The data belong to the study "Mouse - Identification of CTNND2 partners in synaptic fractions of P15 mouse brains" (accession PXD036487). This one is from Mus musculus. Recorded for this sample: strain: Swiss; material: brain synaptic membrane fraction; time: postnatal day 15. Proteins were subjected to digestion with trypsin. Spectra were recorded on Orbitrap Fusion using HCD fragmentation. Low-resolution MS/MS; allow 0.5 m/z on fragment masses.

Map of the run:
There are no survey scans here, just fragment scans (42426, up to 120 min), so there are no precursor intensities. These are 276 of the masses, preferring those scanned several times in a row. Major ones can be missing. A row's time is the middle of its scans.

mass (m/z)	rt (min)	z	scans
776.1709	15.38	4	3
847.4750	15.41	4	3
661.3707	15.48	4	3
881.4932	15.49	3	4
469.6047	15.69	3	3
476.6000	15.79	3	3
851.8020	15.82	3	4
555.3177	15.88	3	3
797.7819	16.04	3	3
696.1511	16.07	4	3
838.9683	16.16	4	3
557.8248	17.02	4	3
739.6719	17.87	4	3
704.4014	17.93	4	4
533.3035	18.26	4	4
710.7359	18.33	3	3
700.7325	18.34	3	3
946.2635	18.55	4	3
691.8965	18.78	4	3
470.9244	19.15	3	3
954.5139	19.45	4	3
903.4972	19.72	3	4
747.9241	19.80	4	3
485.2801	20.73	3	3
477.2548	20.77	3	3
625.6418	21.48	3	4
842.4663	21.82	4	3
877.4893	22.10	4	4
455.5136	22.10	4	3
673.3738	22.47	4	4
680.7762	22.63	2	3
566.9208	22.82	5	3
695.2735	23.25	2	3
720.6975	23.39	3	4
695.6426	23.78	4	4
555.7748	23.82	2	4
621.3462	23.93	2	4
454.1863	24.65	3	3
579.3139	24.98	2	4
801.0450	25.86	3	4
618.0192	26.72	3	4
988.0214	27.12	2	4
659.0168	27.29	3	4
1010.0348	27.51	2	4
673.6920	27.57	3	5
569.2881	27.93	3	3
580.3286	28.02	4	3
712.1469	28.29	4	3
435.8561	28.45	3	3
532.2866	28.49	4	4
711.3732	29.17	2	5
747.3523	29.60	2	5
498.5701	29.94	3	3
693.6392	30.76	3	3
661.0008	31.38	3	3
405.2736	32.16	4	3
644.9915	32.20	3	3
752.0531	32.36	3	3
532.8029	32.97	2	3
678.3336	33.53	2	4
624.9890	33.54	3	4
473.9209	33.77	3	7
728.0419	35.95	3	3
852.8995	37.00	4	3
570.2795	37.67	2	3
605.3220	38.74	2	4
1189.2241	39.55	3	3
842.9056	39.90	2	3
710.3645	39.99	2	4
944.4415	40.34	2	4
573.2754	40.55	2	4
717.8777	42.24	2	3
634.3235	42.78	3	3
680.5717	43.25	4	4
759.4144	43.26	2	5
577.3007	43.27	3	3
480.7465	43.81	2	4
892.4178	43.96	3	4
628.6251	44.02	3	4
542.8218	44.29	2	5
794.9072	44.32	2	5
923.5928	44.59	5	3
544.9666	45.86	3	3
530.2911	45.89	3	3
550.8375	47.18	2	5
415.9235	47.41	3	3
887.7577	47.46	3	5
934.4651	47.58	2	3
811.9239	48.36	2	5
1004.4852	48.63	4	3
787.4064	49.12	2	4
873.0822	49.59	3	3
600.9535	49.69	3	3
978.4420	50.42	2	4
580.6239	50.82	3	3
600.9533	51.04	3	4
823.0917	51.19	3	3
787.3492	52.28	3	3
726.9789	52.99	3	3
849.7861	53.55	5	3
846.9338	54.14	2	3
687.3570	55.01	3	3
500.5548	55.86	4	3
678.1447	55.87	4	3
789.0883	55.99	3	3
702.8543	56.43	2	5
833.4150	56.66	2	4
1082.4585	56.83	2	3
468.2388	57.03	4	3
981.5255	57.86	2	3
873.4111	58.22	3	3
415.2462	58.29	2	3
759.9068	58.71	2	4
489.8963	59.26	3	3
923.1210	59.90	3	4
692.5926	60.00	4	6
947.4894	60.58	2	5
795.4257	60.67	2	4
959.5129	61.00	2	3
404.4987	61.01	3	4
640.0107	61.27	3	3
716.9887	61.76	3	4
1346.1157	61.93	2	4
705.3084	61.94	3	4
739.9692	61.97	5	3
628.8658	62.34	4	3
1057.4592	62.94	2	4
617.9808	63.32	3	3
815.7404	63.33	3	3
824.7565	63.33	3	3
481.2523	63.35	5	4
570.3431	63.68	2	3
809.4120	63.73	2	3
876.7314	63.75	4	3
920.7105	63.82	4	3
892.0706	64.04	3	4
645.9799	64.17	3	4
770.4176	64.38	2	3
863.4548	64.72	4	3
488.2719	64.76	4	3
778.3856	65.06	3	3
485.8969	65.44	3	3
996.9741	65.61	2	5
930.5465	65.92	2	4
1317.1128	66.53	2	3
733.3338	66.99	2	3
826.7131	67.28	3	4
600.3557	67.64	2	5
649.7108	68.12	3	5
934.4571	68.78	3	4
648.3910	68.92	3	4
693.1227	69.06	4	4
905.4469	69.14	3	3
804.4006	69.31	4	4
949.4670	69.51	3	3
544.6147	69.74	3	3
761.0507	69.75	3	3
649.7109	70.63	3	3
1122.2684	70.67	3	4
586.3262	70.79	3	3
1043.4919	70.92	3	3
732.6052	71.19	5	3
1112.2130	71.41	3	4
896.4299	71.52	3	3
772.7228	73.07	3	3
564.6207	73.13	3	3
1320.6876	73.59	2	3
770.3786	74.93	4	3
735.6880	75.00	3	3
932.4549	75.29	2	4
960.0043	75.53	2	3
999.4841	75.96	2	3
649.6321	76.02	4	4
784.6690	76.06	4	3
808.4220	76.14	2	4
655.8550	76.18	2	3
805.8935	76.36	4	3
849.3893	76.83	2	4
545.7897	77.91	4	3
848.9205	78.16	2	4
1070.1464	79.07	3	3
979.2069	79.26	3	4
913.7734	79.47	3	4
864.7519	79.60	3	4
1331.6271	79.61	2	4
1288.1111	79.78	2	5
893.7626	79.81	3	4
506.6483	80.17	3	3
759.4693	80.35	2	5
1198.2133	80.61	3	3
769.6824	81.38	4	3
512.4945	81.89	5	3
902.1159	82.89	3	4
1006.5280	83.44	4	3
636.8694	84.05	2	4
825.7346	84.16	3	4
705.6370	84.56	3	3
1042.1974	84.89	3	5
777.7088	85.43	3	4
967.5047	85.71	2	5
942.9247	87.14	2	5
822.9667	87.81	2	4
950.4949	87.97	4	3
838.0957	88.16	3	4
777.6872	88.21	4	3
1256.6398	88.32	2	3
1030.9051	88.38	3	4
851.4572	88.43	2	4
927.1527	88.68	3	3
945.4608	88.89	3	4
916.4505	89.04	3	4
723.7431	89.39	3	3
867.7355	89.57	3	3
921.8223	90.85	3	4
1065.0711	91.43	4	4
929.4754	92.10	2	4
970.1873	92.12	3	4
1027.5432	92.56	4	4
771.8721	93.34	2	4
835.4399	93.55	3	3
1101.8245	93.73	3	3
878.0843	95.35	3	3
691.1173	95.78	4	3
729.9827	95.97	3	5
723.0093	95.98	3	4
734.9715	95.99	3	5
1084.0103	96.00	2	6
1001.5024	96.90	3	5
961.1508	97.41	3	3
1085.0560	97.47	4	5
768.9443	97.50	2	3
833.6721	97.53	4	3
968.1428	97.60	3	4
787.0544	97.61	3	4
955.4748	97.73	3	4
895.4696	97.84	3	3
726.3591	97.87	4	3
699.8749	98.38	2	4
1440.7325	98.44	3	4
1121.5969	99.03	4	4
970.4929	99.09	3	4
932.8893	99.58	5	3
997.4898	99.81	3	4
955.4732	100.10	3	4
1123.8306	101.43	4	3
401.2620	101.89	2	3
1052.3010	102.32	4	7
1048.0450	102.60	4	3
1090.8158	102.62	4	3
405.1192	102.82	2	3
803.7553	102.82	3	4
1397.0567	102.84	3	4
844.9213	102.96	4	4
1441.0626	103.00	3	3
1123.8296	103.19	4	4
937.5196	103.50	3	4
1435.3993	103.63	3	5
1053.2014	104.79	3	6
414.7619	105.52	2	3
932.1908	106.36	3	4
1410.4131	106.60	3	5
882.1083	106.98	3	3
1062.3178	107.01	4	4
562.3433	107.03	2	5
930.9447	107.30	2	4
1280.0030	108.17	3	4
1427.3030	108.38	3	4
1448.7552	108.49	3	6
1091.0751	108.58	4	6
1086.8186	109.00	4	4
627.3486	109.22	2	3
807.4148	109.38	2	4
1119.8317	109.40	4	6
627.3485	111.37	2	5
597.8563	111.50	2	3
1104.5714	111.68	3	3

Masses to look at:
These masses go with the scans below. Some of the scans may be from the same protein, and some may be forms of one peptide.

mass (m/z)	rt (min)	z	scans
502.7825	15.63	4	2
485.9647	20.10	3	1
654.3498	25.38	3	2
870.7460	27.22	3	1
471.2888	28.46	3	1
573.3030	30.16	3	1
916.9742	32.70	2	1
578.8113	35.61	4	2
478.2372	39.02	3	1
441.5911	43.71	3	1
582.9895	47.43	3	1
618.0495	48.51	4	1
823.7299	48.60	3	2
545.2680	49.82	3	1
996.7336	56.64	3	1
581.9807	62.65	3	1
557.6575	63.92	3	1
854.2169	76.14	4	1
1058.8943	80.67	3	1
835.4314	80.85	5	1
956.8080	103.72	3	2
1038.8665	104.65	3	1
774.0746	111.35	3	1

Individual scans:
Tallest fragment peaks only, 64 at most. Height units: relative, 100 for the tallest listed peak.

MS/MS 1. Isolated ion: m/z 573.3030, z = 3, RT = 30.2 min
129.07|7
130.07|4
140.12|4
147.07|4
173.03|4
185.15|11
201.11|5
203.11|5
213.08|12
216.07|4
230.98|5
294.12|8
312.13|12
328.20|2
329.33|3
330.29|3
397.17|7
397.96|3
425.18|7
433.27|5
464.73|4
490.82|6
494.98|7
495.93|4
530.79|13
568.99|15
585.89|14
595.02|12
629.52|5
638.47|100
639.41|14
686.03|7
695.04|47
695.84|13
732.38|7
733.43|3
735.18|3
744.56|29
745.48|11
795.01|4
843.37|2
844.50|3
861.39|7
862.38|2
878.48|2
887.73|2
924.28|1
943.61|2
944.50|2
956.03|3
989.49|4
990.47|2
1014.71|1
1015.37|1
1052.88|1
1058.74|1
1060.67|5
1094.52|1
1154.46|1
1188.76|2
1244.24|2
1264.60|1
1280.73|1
Assignment: ETVLSQAKEGELSQAK - 99%
From: A-kinase anchor protein 5 (Akap5, D3YVF0)
Interpreted peaks:
129.07: y1-H2O+
147.07: y1+
201.11: y2-NH3+
203.11: a2+
213.08: b2-H2O+
230.98: b2+
312.13: b3-H2O+
328.20: y3-H2O+
425.18: b4-H2O+
433.27: y4+
530.79: y10++
585.89: y11-H2O++
595.02: y11++
638.47: y12++
695.04: y13++
732.38: y7+
733.43: y7+ 13C
744.56: y14++
795.01: y15++
843.37: y8-H2O+
861.39: y8+
862.38: y8+ 13C
989.49: y9+
990.47: y9+ 13C
1060.67: y10+
1188.76: y11+

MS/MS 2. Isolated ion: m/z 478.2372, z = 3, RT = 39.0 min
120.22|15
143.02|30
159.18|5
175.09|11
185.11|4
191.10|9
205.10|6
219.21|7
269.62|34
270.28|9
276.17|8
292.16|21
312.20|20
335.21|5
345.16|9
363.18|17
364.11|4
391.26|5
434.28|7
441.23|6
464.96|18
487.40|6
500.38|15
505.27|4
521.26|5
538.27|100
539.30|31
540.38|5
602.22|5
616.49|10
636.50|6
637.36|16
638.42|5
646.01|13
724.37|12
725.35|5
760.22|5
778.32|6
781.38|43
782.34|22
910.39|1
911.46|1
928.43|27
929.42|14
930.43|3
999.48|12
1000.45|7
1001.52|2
Assignment: AASGFAFGSVPEHR - 99%
From: Glutamate receptor ionotropic, delta-2 (Grid2, Q61625)
Interpreted peaks:
120.22: immonium F
143.02: b2+
175.09: y1+
269.62: y4++
312.20: y2+
363.18: y6++
391.26: y7++
434.28: b5+
441.23: y3+
464.96: y8++
500.38: y9++
505.27: b6+
521.26: y4-NH3+
538.27: y4+
539.30: y4+ 13C
602.22: y11++
637.36: y5+
638.42: y5+ 13C
646.01: y12++
724.37: y6+
725.35: y6+ 13C
778.32: b9-H2O+
781.38: y7+
782.34: y7+ 13C
928.43: y8+
929.42: y8+ 13C
999.48: y9+
1000.45: y9+ 13C

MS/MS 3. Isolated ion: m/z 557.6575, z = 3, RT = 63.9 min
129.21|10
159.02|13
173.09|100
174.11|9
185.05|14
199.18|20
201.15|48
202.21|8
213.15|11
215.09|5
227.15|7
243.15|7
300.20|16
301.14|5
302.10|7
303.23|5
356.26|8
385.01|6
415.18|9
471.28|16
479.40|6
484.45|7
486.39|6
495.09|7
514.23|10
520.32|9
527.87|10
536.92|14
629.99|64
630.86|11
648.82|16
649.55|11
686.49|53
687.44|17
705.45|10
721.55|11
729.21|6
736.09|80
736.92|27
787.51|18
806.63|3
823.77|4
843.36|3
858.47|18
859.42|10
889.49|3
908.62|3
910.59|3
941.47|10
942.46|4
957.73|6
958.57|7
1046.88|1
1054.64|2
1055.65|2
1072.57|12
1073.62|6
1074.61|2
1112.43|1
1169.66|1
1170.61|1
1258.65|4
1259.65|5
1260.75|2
Assignment: TVVLWDVATGQVVRK - 99%
From: WD repeat domain-containing protein 83 (Wdr83, Q9DAJ4)
Interpreted peaks:
129.21: y1-H2O+
159.02: immonium W
173.09: a2+
201.15: b2+
300.20: b3+
479.40: y9++
527.87: y10-H2O++
536.92: y10++
629.99: y11++
686.49: y6+
687.44: y6+ 13C
736.09: y13++
787.51: y7+
858.47: y8+
859.42: y8+ 13C
957.73: y9+
1055.65: y10-NH3+
1072.57: y10+
1073.62: y10+ 13C
1170.61: b11+
1258.65: y11+

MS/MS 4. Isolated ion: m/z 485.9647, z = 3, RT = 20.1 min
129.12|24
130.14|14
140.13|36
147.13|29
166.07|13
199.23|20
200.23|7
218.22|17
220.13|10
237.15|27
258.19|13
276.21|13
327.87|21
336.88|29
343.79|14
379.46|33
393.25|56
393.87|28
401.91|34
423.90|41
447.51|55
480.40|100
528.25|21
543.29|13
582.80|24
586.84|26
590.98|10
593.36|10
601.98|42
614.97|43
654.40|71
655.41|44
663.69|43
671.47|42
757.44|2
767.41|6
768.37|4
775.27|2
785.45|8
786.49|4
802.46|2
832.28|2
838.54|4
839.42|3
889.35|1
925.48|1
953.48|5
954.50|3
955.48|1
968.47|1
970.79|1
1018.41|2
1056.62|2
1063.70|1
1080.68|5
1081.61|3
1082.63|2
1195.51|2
Assignment: no peptide assigned

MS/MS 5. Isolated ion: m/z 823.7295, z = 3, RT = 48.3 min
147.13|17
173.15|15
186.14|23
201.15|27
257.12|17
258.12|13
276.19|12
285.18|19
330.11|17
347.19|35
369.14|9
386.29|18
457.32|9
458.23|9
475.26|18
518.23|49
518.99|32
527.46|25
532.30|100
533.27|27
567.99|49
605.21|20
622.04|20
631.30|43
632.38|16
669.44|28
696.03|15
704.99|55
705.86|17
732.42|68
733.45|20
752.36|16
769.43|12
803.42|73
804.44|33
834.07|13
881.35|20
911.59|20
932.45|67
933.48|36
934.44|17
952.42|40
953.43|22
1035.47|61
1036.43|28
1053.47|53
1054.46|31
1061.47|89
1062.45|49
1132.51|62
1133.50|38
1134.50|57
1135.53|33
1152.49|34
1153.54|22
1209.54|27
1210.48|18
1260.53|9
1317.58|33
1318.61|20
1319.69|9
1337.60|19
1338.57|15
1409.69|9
Assignment: VTVDHAEEATVGQAEEATVGQAEK - 99%
From: A-kinase anchor protein 5 (Akap5, D3YVF0)
Interpreted peaks:
147.13: y1+
173.15: a2+
201.15: b2+
276.19: y2+
330.11: y3-NH3+
347.19: y3+
457.32: y4-H2O+
458.23: y4-NH3+
475.26: y4+
527.46: b10++
532.30: y5+
533.27: y5+ 13C
605.21: b12++ or b6-H2O+
631.30: y6+
632.38: y6+ 13C
669.44: b13++
696.03: b14-H2O++
704.99: b14++
732.42: y7+
733.45: y7+ 13C
752.36: b7+
769.43: b15++
803.42: y8+
804.44: y8+ 13C
834.07: b16++
881.35: b8+
932.45: y9+
933.48: y9+ 13C
952.42: b9+
953.43: b9+ 13C
1035.47: b10-H2O+
1036.43: b10-H2O+ 13C
1053.47: b10+
1054.46: b10+ 13C
1061.47: y10+
1062.45: y10+ 13C
1132.51: y11+
1133.50: y11+ 13C
1152.49: b11+
1153.54: b11+ 13C
1209.54: b12+
1210.48: b12+ 13C
1260.53: y12+
1317.58: y13+
1318.61: y13+ 13C
1337.60: b13+
1338.57: b13+ 13C

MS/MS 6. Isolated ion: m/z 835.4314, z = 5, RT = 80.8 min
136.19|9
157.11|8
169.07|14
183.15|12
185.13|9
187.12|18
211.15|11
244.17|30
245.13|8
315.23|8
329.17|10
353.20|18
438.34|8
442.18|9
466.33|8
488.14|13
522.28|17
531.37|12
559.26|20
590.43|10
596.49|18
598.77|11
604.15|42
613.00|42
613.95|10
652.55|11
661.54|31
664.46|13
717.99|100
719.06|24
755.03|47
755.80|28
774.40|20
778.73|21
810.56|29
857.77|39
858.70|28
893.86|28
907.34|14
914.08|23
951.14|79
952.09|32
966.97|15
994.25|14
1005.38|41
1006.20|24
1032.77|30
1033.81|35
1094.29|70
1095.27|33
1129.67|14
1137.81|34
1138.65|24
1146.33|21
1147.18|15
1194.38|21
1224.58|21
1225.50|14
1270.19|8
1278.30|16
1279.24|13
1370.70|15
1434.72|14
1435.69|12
Assignment: WRPHSPNVSYPLPSPALSPTERLPFSLEENGGTPFAPK - 90%
From: Erythrocyte membrane protein band 4.1 like 4b (Epb41l4b, A2ALK6)
Interpreted peaks:
136.19: immonium Y
244.17: y2+
315.23: y3+
438.34: b7++
488.14: b8++
531.37: b9++
559.26: y5+
613.00: b10++
661.54: b11++
664.46: b5+
717.99: b12++
774.40: y8+
893.86: b16++
914.08: y26+++
994.25: b18++
1033.81: b19-H2O++
1094.29: y20++
1137.81: y21++
1146.33: y11+
1147.18: y11+ 13C
1194.38: y22++
1224.58: b10+
1225.50: b10+ 13C
1278.30: y24++
1434.72: b12+
1435.69: b12+ 13C

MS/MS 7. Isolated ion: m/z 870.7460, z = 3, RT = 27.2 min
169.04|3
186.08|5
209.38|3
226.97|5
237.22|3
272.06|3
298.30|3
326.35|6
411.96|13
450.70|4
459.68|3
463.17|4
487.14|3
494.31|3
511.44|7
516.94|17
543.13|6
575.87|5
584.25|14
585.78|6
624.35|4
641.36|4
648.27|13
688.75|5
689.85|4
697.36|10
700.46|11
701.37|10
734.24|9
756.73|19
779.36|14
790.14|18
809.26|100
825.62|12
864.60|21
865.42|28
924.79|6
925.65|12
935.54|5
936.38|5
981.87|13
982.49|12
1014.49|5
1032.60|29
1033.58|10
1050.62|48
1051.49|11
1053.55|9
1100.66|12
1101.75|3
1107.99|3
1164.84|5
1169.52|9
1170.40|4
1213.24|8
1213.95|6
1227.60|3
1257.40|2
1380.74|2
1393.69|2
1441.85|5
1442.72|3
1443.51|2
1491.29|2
Assignment: ANPEVHNYQPQYHPDVHPSQPR - 99%
From: Erythrocyte membrane protein band 4.1 like 4b (Epb41l4b, A2ALK6)
Interpreted peaks:
169.04: b2-NH3+
186.08: b2+
272.06: y2+
411.96: b4+
463.17: b8++
487.14: y4+
494.31: b5-NH3+
516.94: y9++
575.87: b10++
584.25: y5+
648.27: b6+
779.36: y13++
790.14: b13++
809.26: y20+++
924.79: y15++
935.54: y8+
936.38: b16-H2O++
981.87: y16++
1032.60: y9+
1033.58: y9+ 13C
1050.62: y17++
1053.55: b9+ or b18-H2O++
1164.84: y19++
1169.52: y10+
1170.40: y10+ 13C
1213.24: y20++

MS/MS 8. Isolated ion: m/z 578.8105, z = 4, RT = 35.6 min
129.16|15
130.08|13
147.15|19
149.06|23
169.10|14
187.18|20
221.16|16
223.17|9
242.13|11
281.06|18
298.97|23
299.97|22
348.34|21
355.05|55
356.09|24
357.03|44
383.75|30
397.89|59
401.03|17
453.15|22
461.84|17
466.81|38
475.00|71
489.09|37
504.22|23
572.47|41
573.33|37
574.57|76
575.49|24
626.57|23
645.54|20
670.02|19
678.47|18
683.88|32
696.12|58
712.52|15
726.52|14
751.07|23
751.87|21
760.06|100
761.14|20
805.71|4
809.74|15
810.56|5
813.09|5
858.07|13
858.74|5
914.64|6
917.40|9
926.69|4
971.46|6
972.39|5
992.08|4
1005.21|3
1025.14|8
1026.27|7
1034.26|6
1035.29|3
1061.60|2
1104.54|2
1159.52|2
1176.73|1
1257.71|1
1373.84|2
Assignment: SRKPEPVQTLDEARDGISSVK - 99%
From: WD repeat domain-containing protein 83 (Wdr83, Q9DAJ4)
Interpreted peaks:
129.16: y1-H2O+
147.15: y1+
348.34: b6++
397.89: b7++
461.84: b8++
466.81: y9++
572.47: y16+++
574.57: precursor-H2O++++
626.57: b11++
645.54: y12++
678.47: b6-NH3+
696.12: y13++
726.52: b13++
751.07: y14-H2O++
760.06: y14++
809.74: y15++
858.07: y16++
914.64: y9-H2O+
971.46: y18++
1025.14: b19-H2O++
1034.26: b19++
1061.60: y10+
1176.73: y11+

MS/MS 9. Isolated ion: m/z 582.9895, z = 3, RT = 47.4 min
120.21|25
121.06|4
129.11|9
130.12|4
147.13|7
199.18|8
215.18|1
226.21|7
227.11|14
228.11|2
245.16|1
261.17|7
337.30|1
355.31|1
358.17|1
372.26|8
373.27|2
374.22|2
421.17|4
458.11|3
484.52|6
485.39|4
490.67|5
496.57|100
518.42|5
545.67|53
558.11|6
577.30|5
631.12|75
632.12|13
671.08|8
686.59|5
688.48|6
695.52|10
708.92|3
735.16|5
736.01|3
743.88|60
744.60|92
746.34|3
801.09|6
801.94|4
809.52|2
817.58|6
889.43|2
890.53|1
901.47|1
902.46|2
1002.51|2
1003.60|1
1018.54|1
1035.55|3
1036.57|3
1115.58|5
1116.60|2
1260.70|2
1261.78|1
Assignment: [Acetyl]-AFPEPKPRAPELPQK - 98%
From: WD repeat domain-containing protein 83 (Wdr83, Q9DAJ4)
Interpreted peaks:
120.21: immonium F
129.11: y1-H2O+
147.13: y1+
261.17: b2+
358.17: b3+
372.26: y3+
373.27: y3+ 13C
421.17: y11+++
496.57: y13+++
518.42: y9++
545.67: y14+++
577.30: precursor-H2O+++
631.12: y11++
686.59: y12-H2O++
688.48: b12++
695.52: y12++
743.88: y13++
801.09: b14++
809.52: b7+
817.58: y14++
1035.55: y9+
1115.58: b10-H2O+
1260.70: y11+
1261.78: y11+ 13C

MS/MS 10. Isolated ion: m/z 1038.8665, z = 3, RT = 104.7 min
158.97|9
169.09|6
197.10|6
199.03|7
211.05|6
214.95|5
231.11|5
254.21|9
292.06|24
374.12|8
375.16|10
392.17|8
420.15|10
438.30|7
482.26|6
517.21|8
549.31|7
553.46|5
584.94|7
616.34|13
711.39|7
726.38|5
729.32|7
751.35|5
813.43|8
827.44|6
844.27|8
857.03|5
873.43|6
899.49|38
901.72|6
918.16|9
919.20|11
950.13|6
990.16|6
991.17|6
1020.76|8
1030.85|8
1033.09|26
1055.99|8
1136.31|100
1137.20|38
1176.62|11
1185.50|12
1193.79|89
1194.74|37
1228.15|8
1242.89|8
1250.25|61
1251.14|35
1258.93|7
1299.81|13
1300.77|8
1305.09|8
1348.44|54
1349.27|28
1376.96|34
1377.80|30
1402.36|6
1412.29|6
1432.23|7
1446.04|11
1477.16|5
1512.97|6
Assignment: SGFAGPVIDPENEELMLNISSRLQAAVEK - 90%
From: A-kinase anchor protein 9 (Akap9, Q70FJ1)
Interpreted peaks:
292.06: b3+
375.16: y3+
392.17: a5+
420.15: b5+
616.34: b7+
711.39: b8-H2O+
729.32: b8+
899.49: y24+++
901.72: y16++
918.16: y25+++
1033.09: precursor-H2O+++
1136.31: y20++
1193.79: y21++
1250.25: y22++
1299.81: y23++ or b24++
1348.44: y24++
1376.96: y25++
1412.29: y26++

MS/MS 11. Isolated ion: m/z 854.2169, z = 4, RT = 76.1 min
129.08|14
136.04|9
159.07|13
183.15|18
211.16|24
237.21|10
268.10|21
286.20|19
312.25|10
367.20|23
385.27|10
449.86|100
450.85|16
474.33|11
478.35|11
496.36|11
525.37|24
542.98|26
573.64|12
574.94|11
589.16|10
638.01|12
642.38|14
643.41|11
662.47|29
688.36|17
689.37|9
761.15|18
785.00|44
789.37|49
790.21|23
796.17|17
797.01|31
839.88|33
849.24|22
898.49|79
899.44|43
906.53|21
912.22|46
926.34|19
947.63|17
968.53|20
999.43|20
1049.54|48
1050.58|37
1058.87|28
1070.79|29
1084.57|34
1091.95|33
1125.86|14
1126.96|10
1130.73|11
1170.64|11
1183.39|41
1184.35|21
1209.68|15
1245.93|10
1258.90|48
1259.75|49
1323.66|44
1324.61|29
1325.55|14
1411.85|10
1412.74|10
Assignment: KKPIQEPEVPQMDAPSVKPIFGVPLVDAVER - 90%
From: RalA-binding protein 1 (Ralbp1, Q62172)
Interpreted peaks:
129.08: b2++
286.20: y2-H2O+
385.27: y3-H2O+
449.86: y8++
474.33: y4+
525.37: b9++
589.16: y5+
638.01: b11++
688.36: y6+
689.37: y6+ 13C
761.15: b13++
789.37: y22+++
839.88: b23+++
898.49: y8+
899.44: y8+ 13C
912.22: y17++
947.63: y18++
1049.54: b9+
1070.79: y20++
1183.39: y22++
1258.90: b23++
1411.85: y13+
1412.74: y13+ 13C

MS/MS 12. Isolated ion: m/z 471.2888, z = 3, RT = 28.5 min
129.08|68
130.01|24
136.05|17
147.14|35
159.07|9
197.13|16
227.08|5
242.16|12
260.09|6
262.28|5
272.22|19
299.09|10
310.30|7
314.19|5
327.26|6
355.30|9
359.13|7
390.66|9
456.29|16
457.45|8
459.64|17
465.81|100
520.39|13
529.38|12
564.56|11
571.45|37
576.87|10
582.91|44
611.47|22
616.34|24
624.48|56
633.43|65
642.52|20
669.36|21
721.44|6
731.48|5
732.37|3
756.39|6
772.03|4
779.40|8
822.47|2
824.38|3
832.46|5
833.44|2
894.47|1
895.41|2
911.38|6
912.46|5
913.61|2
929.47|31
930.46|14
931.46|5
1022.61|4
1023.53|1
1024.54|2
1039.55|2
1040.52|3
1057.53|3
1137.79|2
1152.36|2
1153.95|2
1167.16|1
Assignment: KILKPTDENLLK - 99%
From: Large ribosomal subunit protein uL15m (Mrpl15, Q9CPR5)
Interpreted peaks:
129.08: y1-H2O+
147.14: y1+
260.09: y2+
327.26: a3+
355.30: b3+
456.29: y8-H2O++
520.39: b9++ or y9-H2O++
529.38: y9++
576.87: b10++ or y10-H2O++
616.34: y5+
624.48: b11-H2O++
633.43: b11++
642.52: y11++
731.48: y6+
732.37: y6+ 13C
832.46: y7+
833.44: y7+ 13C
911.38: y8-H2O+
929.47: y8+
930.46: y8+ 13C
1022.61: b9-NH3+
1023.53: b9-NH3+ 13C
1039.55: b9+
1040.52: y9-NH3+
1057.53: y9+

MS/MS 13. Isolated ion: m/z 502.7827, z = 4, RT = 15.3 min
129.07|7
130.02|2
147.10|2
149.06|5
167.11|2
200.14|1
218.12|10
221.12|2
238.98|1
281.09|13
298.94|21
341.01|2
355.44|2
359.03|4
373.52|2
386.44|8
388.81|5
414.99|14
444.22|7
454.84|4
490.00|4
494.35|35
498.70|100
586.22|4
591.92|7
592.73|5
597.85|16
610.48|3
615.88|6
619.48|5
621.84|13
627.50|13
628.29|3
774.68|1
Assignment: VAVAGSSPNVLLQNPTLEAK - 85%
From: Uncharacterized protein (Abcg4, Q9CU34)
Interpreted peaks:
129.07: y1-H2O+
147.10: y1+
218.12: y2+
281.09: y5++

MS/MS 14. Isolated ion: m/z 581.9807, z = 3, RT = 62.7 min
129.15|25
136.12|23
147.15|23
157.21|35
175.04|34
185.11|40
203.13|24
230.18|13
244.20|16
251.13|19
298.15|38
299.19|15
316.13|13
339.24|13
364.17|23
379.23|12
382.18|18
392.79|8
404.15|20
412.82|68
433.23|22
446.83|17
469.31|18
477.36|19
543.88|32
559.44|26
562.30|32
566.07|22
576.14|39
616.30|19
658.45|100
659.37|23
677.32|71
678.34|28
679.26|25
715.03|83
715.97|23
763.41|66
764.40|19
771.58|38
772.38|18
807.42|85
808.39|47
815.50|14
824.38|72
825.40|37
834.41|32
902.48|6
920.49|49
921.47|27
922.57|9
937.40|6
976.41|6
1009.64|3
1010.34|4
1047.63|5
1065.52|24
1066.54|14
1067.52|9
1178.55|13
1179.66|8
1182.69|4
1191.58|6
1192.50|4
Assignment: DSIIHIGAIFDESAKK - 99%
From: Glutamate receptor ionotropic, delta-2 (Grid2, Q61625)
Interpreted peaks:
147.15: y1+
175.04: a2+
203.13: b2+
298.15: b3-H2O+
316.13: b3+
339.24: y6++
404.15: b8++
412.82: y7++
433.23: y4+
469.31: y8++
543.88: y15+++
562.30: y5+
576.14: precursor-H2O+++
658.45: y12++
677.32: y6+
678.34: y6+ 13C
715.03: y13++
771.58: y14++
807.42: b8+
808.39: b8+ 13C
824.38: y7+
825.40: y7+ 13C
902.48: b9-H2O+
920.49: b9+
921.47: b9+ 13C
937.40: y8+
1047.63: y10-H2O+
1065.52: y10+
1066.54: y10+ 13C
1178.55: y11+
1179.66: y11+ 13C
1182.69: b11+

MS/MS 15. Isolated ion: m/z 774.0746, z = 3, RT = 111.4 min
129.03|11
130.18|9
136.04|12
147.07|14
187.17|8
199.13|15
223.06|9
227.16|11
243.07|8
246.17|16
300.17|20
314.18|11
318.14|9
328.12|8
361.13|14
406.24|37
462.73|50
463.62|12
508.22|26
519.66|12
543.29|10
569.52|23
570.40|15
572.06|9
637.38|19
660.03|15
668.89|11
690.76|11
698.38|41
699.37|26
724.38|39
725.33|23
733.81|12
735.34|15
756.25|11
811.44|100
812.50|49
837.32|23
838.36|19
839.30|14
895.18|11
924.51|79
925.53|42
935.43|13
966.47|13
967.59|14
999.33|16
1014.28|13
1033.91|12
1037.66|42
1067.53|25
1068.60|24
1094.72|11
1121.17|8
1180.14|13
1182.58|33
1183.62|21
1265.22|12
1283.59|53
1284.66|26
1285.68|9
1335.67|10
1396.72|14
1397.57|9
Assignment: RMEPIAIIITDTEISEFDVK - 99%
From: A-kinase anchor protein 5 (Akap5, D3YVF0)
Interpreted peaks:
129.03: a1+ or y1-H2O+
147.07: y1+
246.17: y2+
314.18: b5++
361.13: y3+
406.24: b7++
462.73: b8++
508.22: y4+
637.38: y5+
668.89: b12-H2O++
698.38: b6+
724.38: y6+
725.33: y6+ 13C
811.44: b7+
812.50: b7+ 13C
837.32: y7+
924.51: b8+
925.53: b8+ 13C
966.47: y8+
1037.66: b9+
1067.53: y9+
1182.58: y10+
1183.62: y10+ 13C
1283.59: y11+
1284.66: y11+ 13C
1396.72: y12+
1397.57: y12+ 13C

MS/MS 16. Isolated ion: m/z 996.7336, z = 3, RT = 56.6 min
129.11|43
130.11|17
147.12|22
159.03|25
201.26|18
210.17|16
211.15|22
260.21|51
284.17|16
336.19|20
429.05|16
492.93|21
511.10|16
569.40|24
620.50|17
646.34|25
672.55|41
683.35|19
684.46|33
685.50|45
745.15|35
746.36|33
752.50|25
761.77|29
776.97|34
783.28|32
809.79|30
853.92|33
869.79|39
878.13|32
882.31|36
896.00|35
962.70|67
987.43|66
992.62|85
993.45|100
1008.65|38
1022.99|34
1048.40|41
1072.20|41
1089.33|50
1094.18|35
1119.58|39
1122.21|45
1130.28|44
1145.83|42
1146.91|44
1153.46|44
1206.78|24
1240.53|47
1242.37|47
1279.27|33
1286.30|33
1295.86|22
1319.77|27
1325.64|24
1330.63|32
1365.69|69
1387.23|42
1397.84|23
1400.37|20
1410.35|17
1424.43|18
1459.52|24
Assignment: none found

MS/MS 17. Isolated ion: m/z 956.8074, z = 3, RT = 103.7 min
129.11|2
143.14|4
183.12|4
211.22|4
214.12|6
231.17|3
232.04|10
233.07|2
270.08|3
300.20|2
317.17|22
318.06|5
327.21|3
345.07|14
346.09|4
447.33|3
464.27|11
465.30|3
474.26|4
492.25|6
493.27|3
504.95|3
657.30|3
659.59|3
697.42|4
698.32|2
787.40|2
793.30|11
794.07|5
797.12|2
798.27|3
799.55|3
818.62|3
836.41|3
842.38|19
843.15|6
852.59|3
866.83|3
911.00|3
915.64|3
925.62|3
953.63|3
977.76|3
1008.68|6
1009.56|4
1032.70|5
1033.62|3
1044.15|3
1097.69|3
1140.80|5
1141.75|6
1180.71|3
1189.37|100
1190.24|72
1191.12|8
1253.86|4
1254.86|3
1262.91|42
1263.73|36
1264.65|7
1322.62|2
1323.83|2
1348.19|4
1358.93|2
Assignment: SSGIFPSETLEIGEVVEKDTTELMEK - 90%
From: A-kinase anchor protein 9 (Akap9, Q70FJ1)
Interpreted peaks:
129.11: y1-H2O+
214.12: b3-H2O+
232.04: b3+
317.17: a4+
327.21: b4-H2O+
345.07: b4+
464.27: a5+
474.26: b5-H2O+
492.25: b5+
793.30: y21+++
842.38: y22+++
925.62: y16++
1032.70: y18++
1140.80: y20++
1189.37: y21++
1262.91: y22++
1322.62: y11+

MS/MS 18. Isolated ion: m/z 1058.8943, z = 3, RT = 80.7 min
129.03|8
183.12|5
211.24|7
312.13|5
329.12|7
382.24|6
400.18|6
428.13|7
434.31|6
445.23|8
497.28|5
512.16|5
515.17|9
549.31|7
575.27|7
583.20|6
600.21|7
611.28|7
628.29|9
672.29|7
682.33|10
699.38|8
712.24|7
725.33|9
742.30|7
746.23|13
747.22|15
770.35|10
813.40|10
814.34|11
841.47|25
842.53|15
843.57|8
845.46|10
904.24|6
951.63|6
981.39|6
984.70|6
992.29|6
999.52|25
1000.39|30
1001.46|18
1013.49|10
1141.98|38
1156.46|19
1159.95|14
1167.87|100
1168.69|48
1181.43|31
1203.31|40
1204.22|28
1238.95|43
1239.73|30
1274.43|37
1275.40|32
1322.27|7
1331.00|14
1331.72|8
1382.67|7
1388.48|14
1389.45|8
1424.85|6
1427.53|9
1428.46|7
Assignment: VDNADLAAAPGLEQVKEAGVVNGDPVSLGIQK - 90%
From: Protein CUSTOS (Custos, Q3UY34)
Interpreted peaks:
129.03: y1-H2O+
312.13: b3-NH3+
329.12: b3+
382.24: b4-H2O+
400.18: b4+
428.13: y4-NH3+
445.23: y4+
497.28: b5-H2O+
515.17: b5+
611.28: b6-NH3+
628.29: b6+
682.33: b7-NH3+
699.38: b7+
742.30: a8+
770.35: b8+
813.40: a9+
841.47: y8+ or b9+
1013.49: y10+
1167.87: y23++ or b24++
1203.31: y24++
1238.95: y25++
1274.43: y26++
1331.00: y27++
1382.67: y14+
1388.48: y28++

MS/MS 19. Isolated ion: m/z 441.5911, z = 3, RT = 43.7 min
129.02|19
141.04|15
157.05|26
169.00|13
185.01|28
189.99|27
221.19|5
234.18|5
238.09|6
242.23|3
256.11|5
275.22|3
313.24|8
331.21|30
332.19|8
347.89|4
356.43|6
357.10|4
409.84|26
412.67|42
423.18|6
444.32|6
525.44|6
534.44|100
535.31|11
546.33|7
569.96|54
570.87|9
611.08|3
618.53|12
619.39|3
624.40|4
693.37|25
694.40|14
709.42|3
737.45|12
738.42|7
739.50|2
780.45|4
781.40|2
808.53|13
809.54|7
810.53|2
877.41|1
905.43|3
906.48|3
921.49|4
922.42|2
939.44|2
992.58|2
Assignment: SPAPARLWLPSK - 99%
From: Ensconsin (Map7, O88735)
Interpreted peaks:
129.02: y1-H2O+ or b3++
157.05: a2+
185.01: b2+
234.18: y2+
238.09: b3-H2O+
256.11: b3+
313.24: y3-H2O+
331.21: y3+
412.67: y11+++
444.32: y4+
525.44: y9-H2O++
534.44: y9++
569.96: y10++
618.53: y11++
693.37: b7+
694.40: b7+ 13C
992.58: b9+

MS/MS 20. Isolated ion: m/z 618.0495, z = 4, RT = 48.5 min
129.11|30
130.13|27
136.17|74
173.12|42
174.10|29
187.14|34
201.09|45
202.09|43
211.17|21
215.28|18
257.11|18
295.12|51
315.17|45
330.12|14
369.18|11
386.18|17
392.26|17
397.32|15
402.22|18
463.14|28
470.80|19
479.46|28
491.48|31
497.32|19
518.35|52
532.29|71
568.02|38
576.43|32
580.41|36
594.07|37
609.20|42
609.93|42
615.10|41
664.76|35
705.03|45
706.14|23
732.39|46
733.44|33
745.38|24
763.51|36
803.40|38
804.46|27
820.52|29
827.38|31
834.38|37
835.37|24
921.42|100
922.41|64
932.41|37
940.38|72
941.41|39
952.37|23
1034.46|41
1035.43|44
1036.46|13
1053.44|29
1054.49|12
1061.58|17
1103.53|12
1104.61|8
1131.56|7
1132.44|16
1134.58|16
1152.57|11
The same neutral mass as scan 5, at another charge and at about the same time. Shared peaks include that scan's b11+, b14++, y5+, y7+, y8+, y9+, y10+ and y11+.
Assignment: VTVDHAEEATVGQAEEATVGQAEK - 90%
From: A-kinase anchor protein 5 (Akap5, D3YVF0)
Interpreted peaks:
129.11: y1-H2O+
173.12: a2+
201.09: b2+
330.12: y3-NH3+
402.22: y8++
532.29: y5+
705.03: b14++
732.39: y7+
803.40: y8+
932.41: y9+
952.37: b9+
1035.43: b10-H2O+
1036.46: b10-H2O+ 13C
1053.44: b10+
1054.49: b10+ 13C
1061.58: y10+
1132.44: y11+
1134.58: b11-H2O+
1152.57: b11+

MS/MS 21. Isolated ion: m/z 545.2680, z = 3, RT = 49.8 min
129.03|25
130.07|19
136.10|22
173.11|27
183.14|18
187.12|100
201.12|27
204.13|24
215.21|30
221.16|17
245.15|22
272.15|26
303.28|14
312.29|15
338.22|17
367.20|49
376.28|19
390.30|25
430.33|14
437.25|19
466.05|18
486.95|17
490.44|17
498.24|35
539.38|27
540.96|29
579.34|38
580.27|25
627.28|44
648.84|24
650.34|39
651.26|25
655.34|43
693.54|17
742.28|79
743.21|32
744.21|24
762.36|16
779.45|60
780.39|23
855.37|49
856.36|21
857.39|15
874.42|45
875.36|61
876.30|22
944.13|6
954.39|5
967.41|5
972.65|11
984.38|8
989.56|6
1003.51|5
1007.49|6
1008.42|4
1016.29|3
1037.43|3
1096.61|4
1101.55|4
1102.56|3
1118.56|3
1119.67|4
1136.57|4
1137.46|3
Assignment: LSHLQAELDEMYGK - 99%
From: A-kinase anchor protein 9 (Akap9, Q70FJ1)
Interpreted peaks:
129.03: y1-H2O+
136.10: immonium Y
173.11: a2+
183.14: b2-H2O+
187.12: y2-NH3+
201.12: b2+
204.13: y2+
338.22: b3+
367.20: y3+
390.30: b7++
498.24: y4+
539.38: precursor-H2O+++
579.34: b5+
627.28: y5+
648.84: y11++
650.34: b6+
742.28: y6+
743.21: y6+ 13C
762.36: b7-NH3+
779.45: b7+
780.39: b7+ 13C
855.37: y7+
856.36: y7+ 13C
967.41: y8-NH3+
984.38: y8+
989.56: b9-H2O+
1007.49: b9+
1008.42: b9+ 13C
1037.43: y9-H2O+
1118.56: b10-H2O+
1136.57: b10+
1137.46: b10+ 13C

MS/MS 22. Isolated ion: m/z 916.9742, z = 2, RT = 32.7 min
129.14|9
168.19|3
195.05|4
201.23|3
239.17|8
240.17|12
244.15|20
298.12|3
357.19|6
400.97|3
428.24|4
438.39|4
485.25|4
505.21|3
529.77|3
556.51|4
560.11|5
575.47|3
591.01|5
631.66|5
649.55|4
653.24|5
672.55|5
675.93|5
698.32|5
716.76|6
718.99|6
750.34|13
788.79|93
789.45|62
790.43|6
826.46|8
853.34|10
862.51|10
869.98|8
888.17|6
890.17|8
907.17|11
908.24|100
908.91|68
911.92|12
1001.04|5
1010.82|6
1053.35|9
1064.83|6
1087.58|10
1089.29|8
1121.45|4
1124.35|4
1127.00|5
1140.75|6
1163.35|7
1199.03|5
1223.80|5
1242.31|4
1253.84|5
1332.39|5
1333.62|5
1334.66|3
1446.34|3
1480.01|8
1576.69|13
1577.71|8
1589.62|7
Assignment: QKPPEAEVQPEDGALPK - 99%
From: A-kinase anchor protein 5 (Akap5, D3YVF0)
Interpreted peaks:
129.14: y1-H2O+
239.17: b2-H2O+
240.17: b2-NH3+
244.15: y2+
357.19: y3+
428.24: y4+
485.25: y5+
788.79: y15++
826.46: y8+
853.34: y16++
862.51: b8-NH3+
908.24: precursor-H2O++
908.91: precursor-NH3++
1053.35: y10+
1087.58: b10-NH3+
1576.69: y15+
1577.71: y15+ 13C
1589.62: b15+

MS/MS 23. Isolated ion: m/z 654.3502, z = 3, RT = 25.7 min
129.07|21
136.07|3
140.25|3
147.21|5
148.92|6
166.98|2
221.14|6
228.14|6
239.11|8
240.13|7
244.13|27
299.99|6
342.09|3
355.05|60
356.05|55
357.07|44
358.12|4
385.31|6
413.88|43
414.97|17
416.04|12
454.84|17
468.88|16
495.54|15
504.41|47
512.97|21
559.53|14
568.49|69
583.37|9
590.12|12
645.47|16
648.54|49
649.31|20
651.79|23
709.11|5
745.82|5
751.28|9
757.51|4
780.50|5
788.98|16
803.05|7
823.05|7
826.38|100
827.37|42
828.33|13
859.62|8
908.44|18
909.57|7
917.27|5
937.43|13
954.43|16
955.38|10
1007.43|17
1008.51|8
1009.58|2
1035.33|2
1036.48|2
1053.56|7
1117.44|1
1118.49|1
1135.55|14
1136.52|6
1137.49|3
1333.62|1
Against scan 22, the neutral mass is about 128.09 Da heavier. Recurring here: that scan's y2+, y8+, y10+ and y15++.
Assignment: KQKPPEAEVQPEDGALPK - 99%
From: A-kinase anchor protein 5 (Akap5, D3YVF0)
Interpreted peaks:
129.07: y1-H2O+ or b2++
147.21: y1+
239.11: b2-H2O+
244.13: y2+
355.05: b6++
385.31: b3+
413.88: y8++
454.84: b8++ or b12+++
468.88: y9-H2O++
495.54: b9-H2O++ or b9-NH3++
504.41: b9++
559.53: b10-H2O++
568.49: b10++
648.54: precursor-H2O+++
788.98: y15++
803.05: b15++
826.38: y8+
827.37: y8+ 13C
859.62: b16++
908.44: b8+
909.57: b8+ 13C
937.43: y9-NH3+
954.43: y9+
955.38: y9+ 13C
1007.43: b9+
1008.51: b9+ 13C
1036.48: y10-NH3+
1053.56: y10+
1118.49: b10-NH3+
1135.55: b10+
1136.52: b10+ 13C

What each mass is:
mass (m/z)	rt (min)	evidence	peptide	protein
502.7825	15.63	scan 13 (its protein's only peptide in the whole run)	VAVAGSSPNVLLQNPTLEAK	Abcg4 (rests on one peptide)
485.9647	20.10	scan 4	unassigned	-
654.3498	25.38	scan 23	KQKPPEAEVQPEDGALPK	Akap5
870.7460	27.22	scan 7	ANPEVHNYQPQYHPDVHPSQPR	Epb41l4b
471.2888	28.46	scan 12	KILKPTDENLLK	Mrpl15
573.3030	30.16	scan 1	ETVLSQAKEGELSQAK	Akap5
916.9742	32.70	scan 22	QKPPEAEVQPEDGALPK	Akap5
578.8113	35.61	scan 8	SRKPEPVQTLDEARDGISSVK	Wdr83
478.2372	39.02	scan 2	AASGFAFGSVPEHR	Grid2
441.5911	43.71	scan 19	SPAPARLWLPSK	Map7
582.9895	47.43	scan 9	[Acetyl]-AFPEPKPRAPELPQK	Wdr83
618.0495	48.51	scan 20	VTVDHAEEATVGQAEEATVGQAEK	Akap5
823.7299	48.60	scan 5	VTVDHAEEATVGQAEEATVGQAEK	Akap5
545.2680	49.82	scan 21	LSHLQAELDEMYGK	Akap9
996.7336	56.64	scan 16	unassigned	-
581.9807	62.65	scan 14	DSIIHIGAIFDESAKK	Grid2
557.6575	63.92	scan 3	TVVLWDVATGQVVRK	Wdr83
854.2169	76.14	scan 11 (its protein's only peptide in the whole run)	KKPIQEPEVPQMDAPSVKPIFGVPLVDAVER	Ralbp1 (rests on one peptide)
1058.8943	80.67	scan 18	VDNADLAAAPGLEQVKEAGVVNGDPVSLGIQK	Custos
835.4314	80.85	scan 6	WRPHSPNVSYPLPSPALSPTERLPFSLEENGGTPFAPK	Epb41l4b
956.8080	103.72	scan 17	SSGIFPSETLEIGEVVEKDTTELMEK	Akap9
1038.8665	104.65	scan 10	SGFAGPVIDPENEELMLNISSRLQAAVEK	Akap9
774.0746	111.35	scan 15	RMEPIAIIITDTEISEFDVK	Akap5

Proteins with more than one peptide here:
- Scans 1, 5, 15, 20, 22 and 23: 5 peptides of A-kinase anchor protein 5 (Akap5, D3YVF0). These scans cover residues 95-112, 361-376, 539-562 and 652-671 of its 745 residues.
- Scans 2 and 14: 2 peptides of Glutamate receptor ionotropic, delta-2 (Grid2, Q61625). These scans cover residues 24-39 and 948-961 of its 1007 residues.
- Scans 3, 8 and 9: 3 peptides of WD repeat domain-containing protein 83 (Wdr83, Q9DAJ4). These scans cover residues 2-16, 90-104 and 140-160 of its 315 residues.
- Scans 6 and 7: 2 peptides of Erythrocyte membrane protein band 4.1 like 4b (Epb41l4b, A2ALK6). These scans cover residues 440-499 of its 899 residues.
- Scans 10, 17 and 21: 3 peptides of A-kinase anchor protein 9 (Akap9, Q70FJ1). These scans cover residues 409-422, 893-918 and 1788-1816 of its 3797 residues.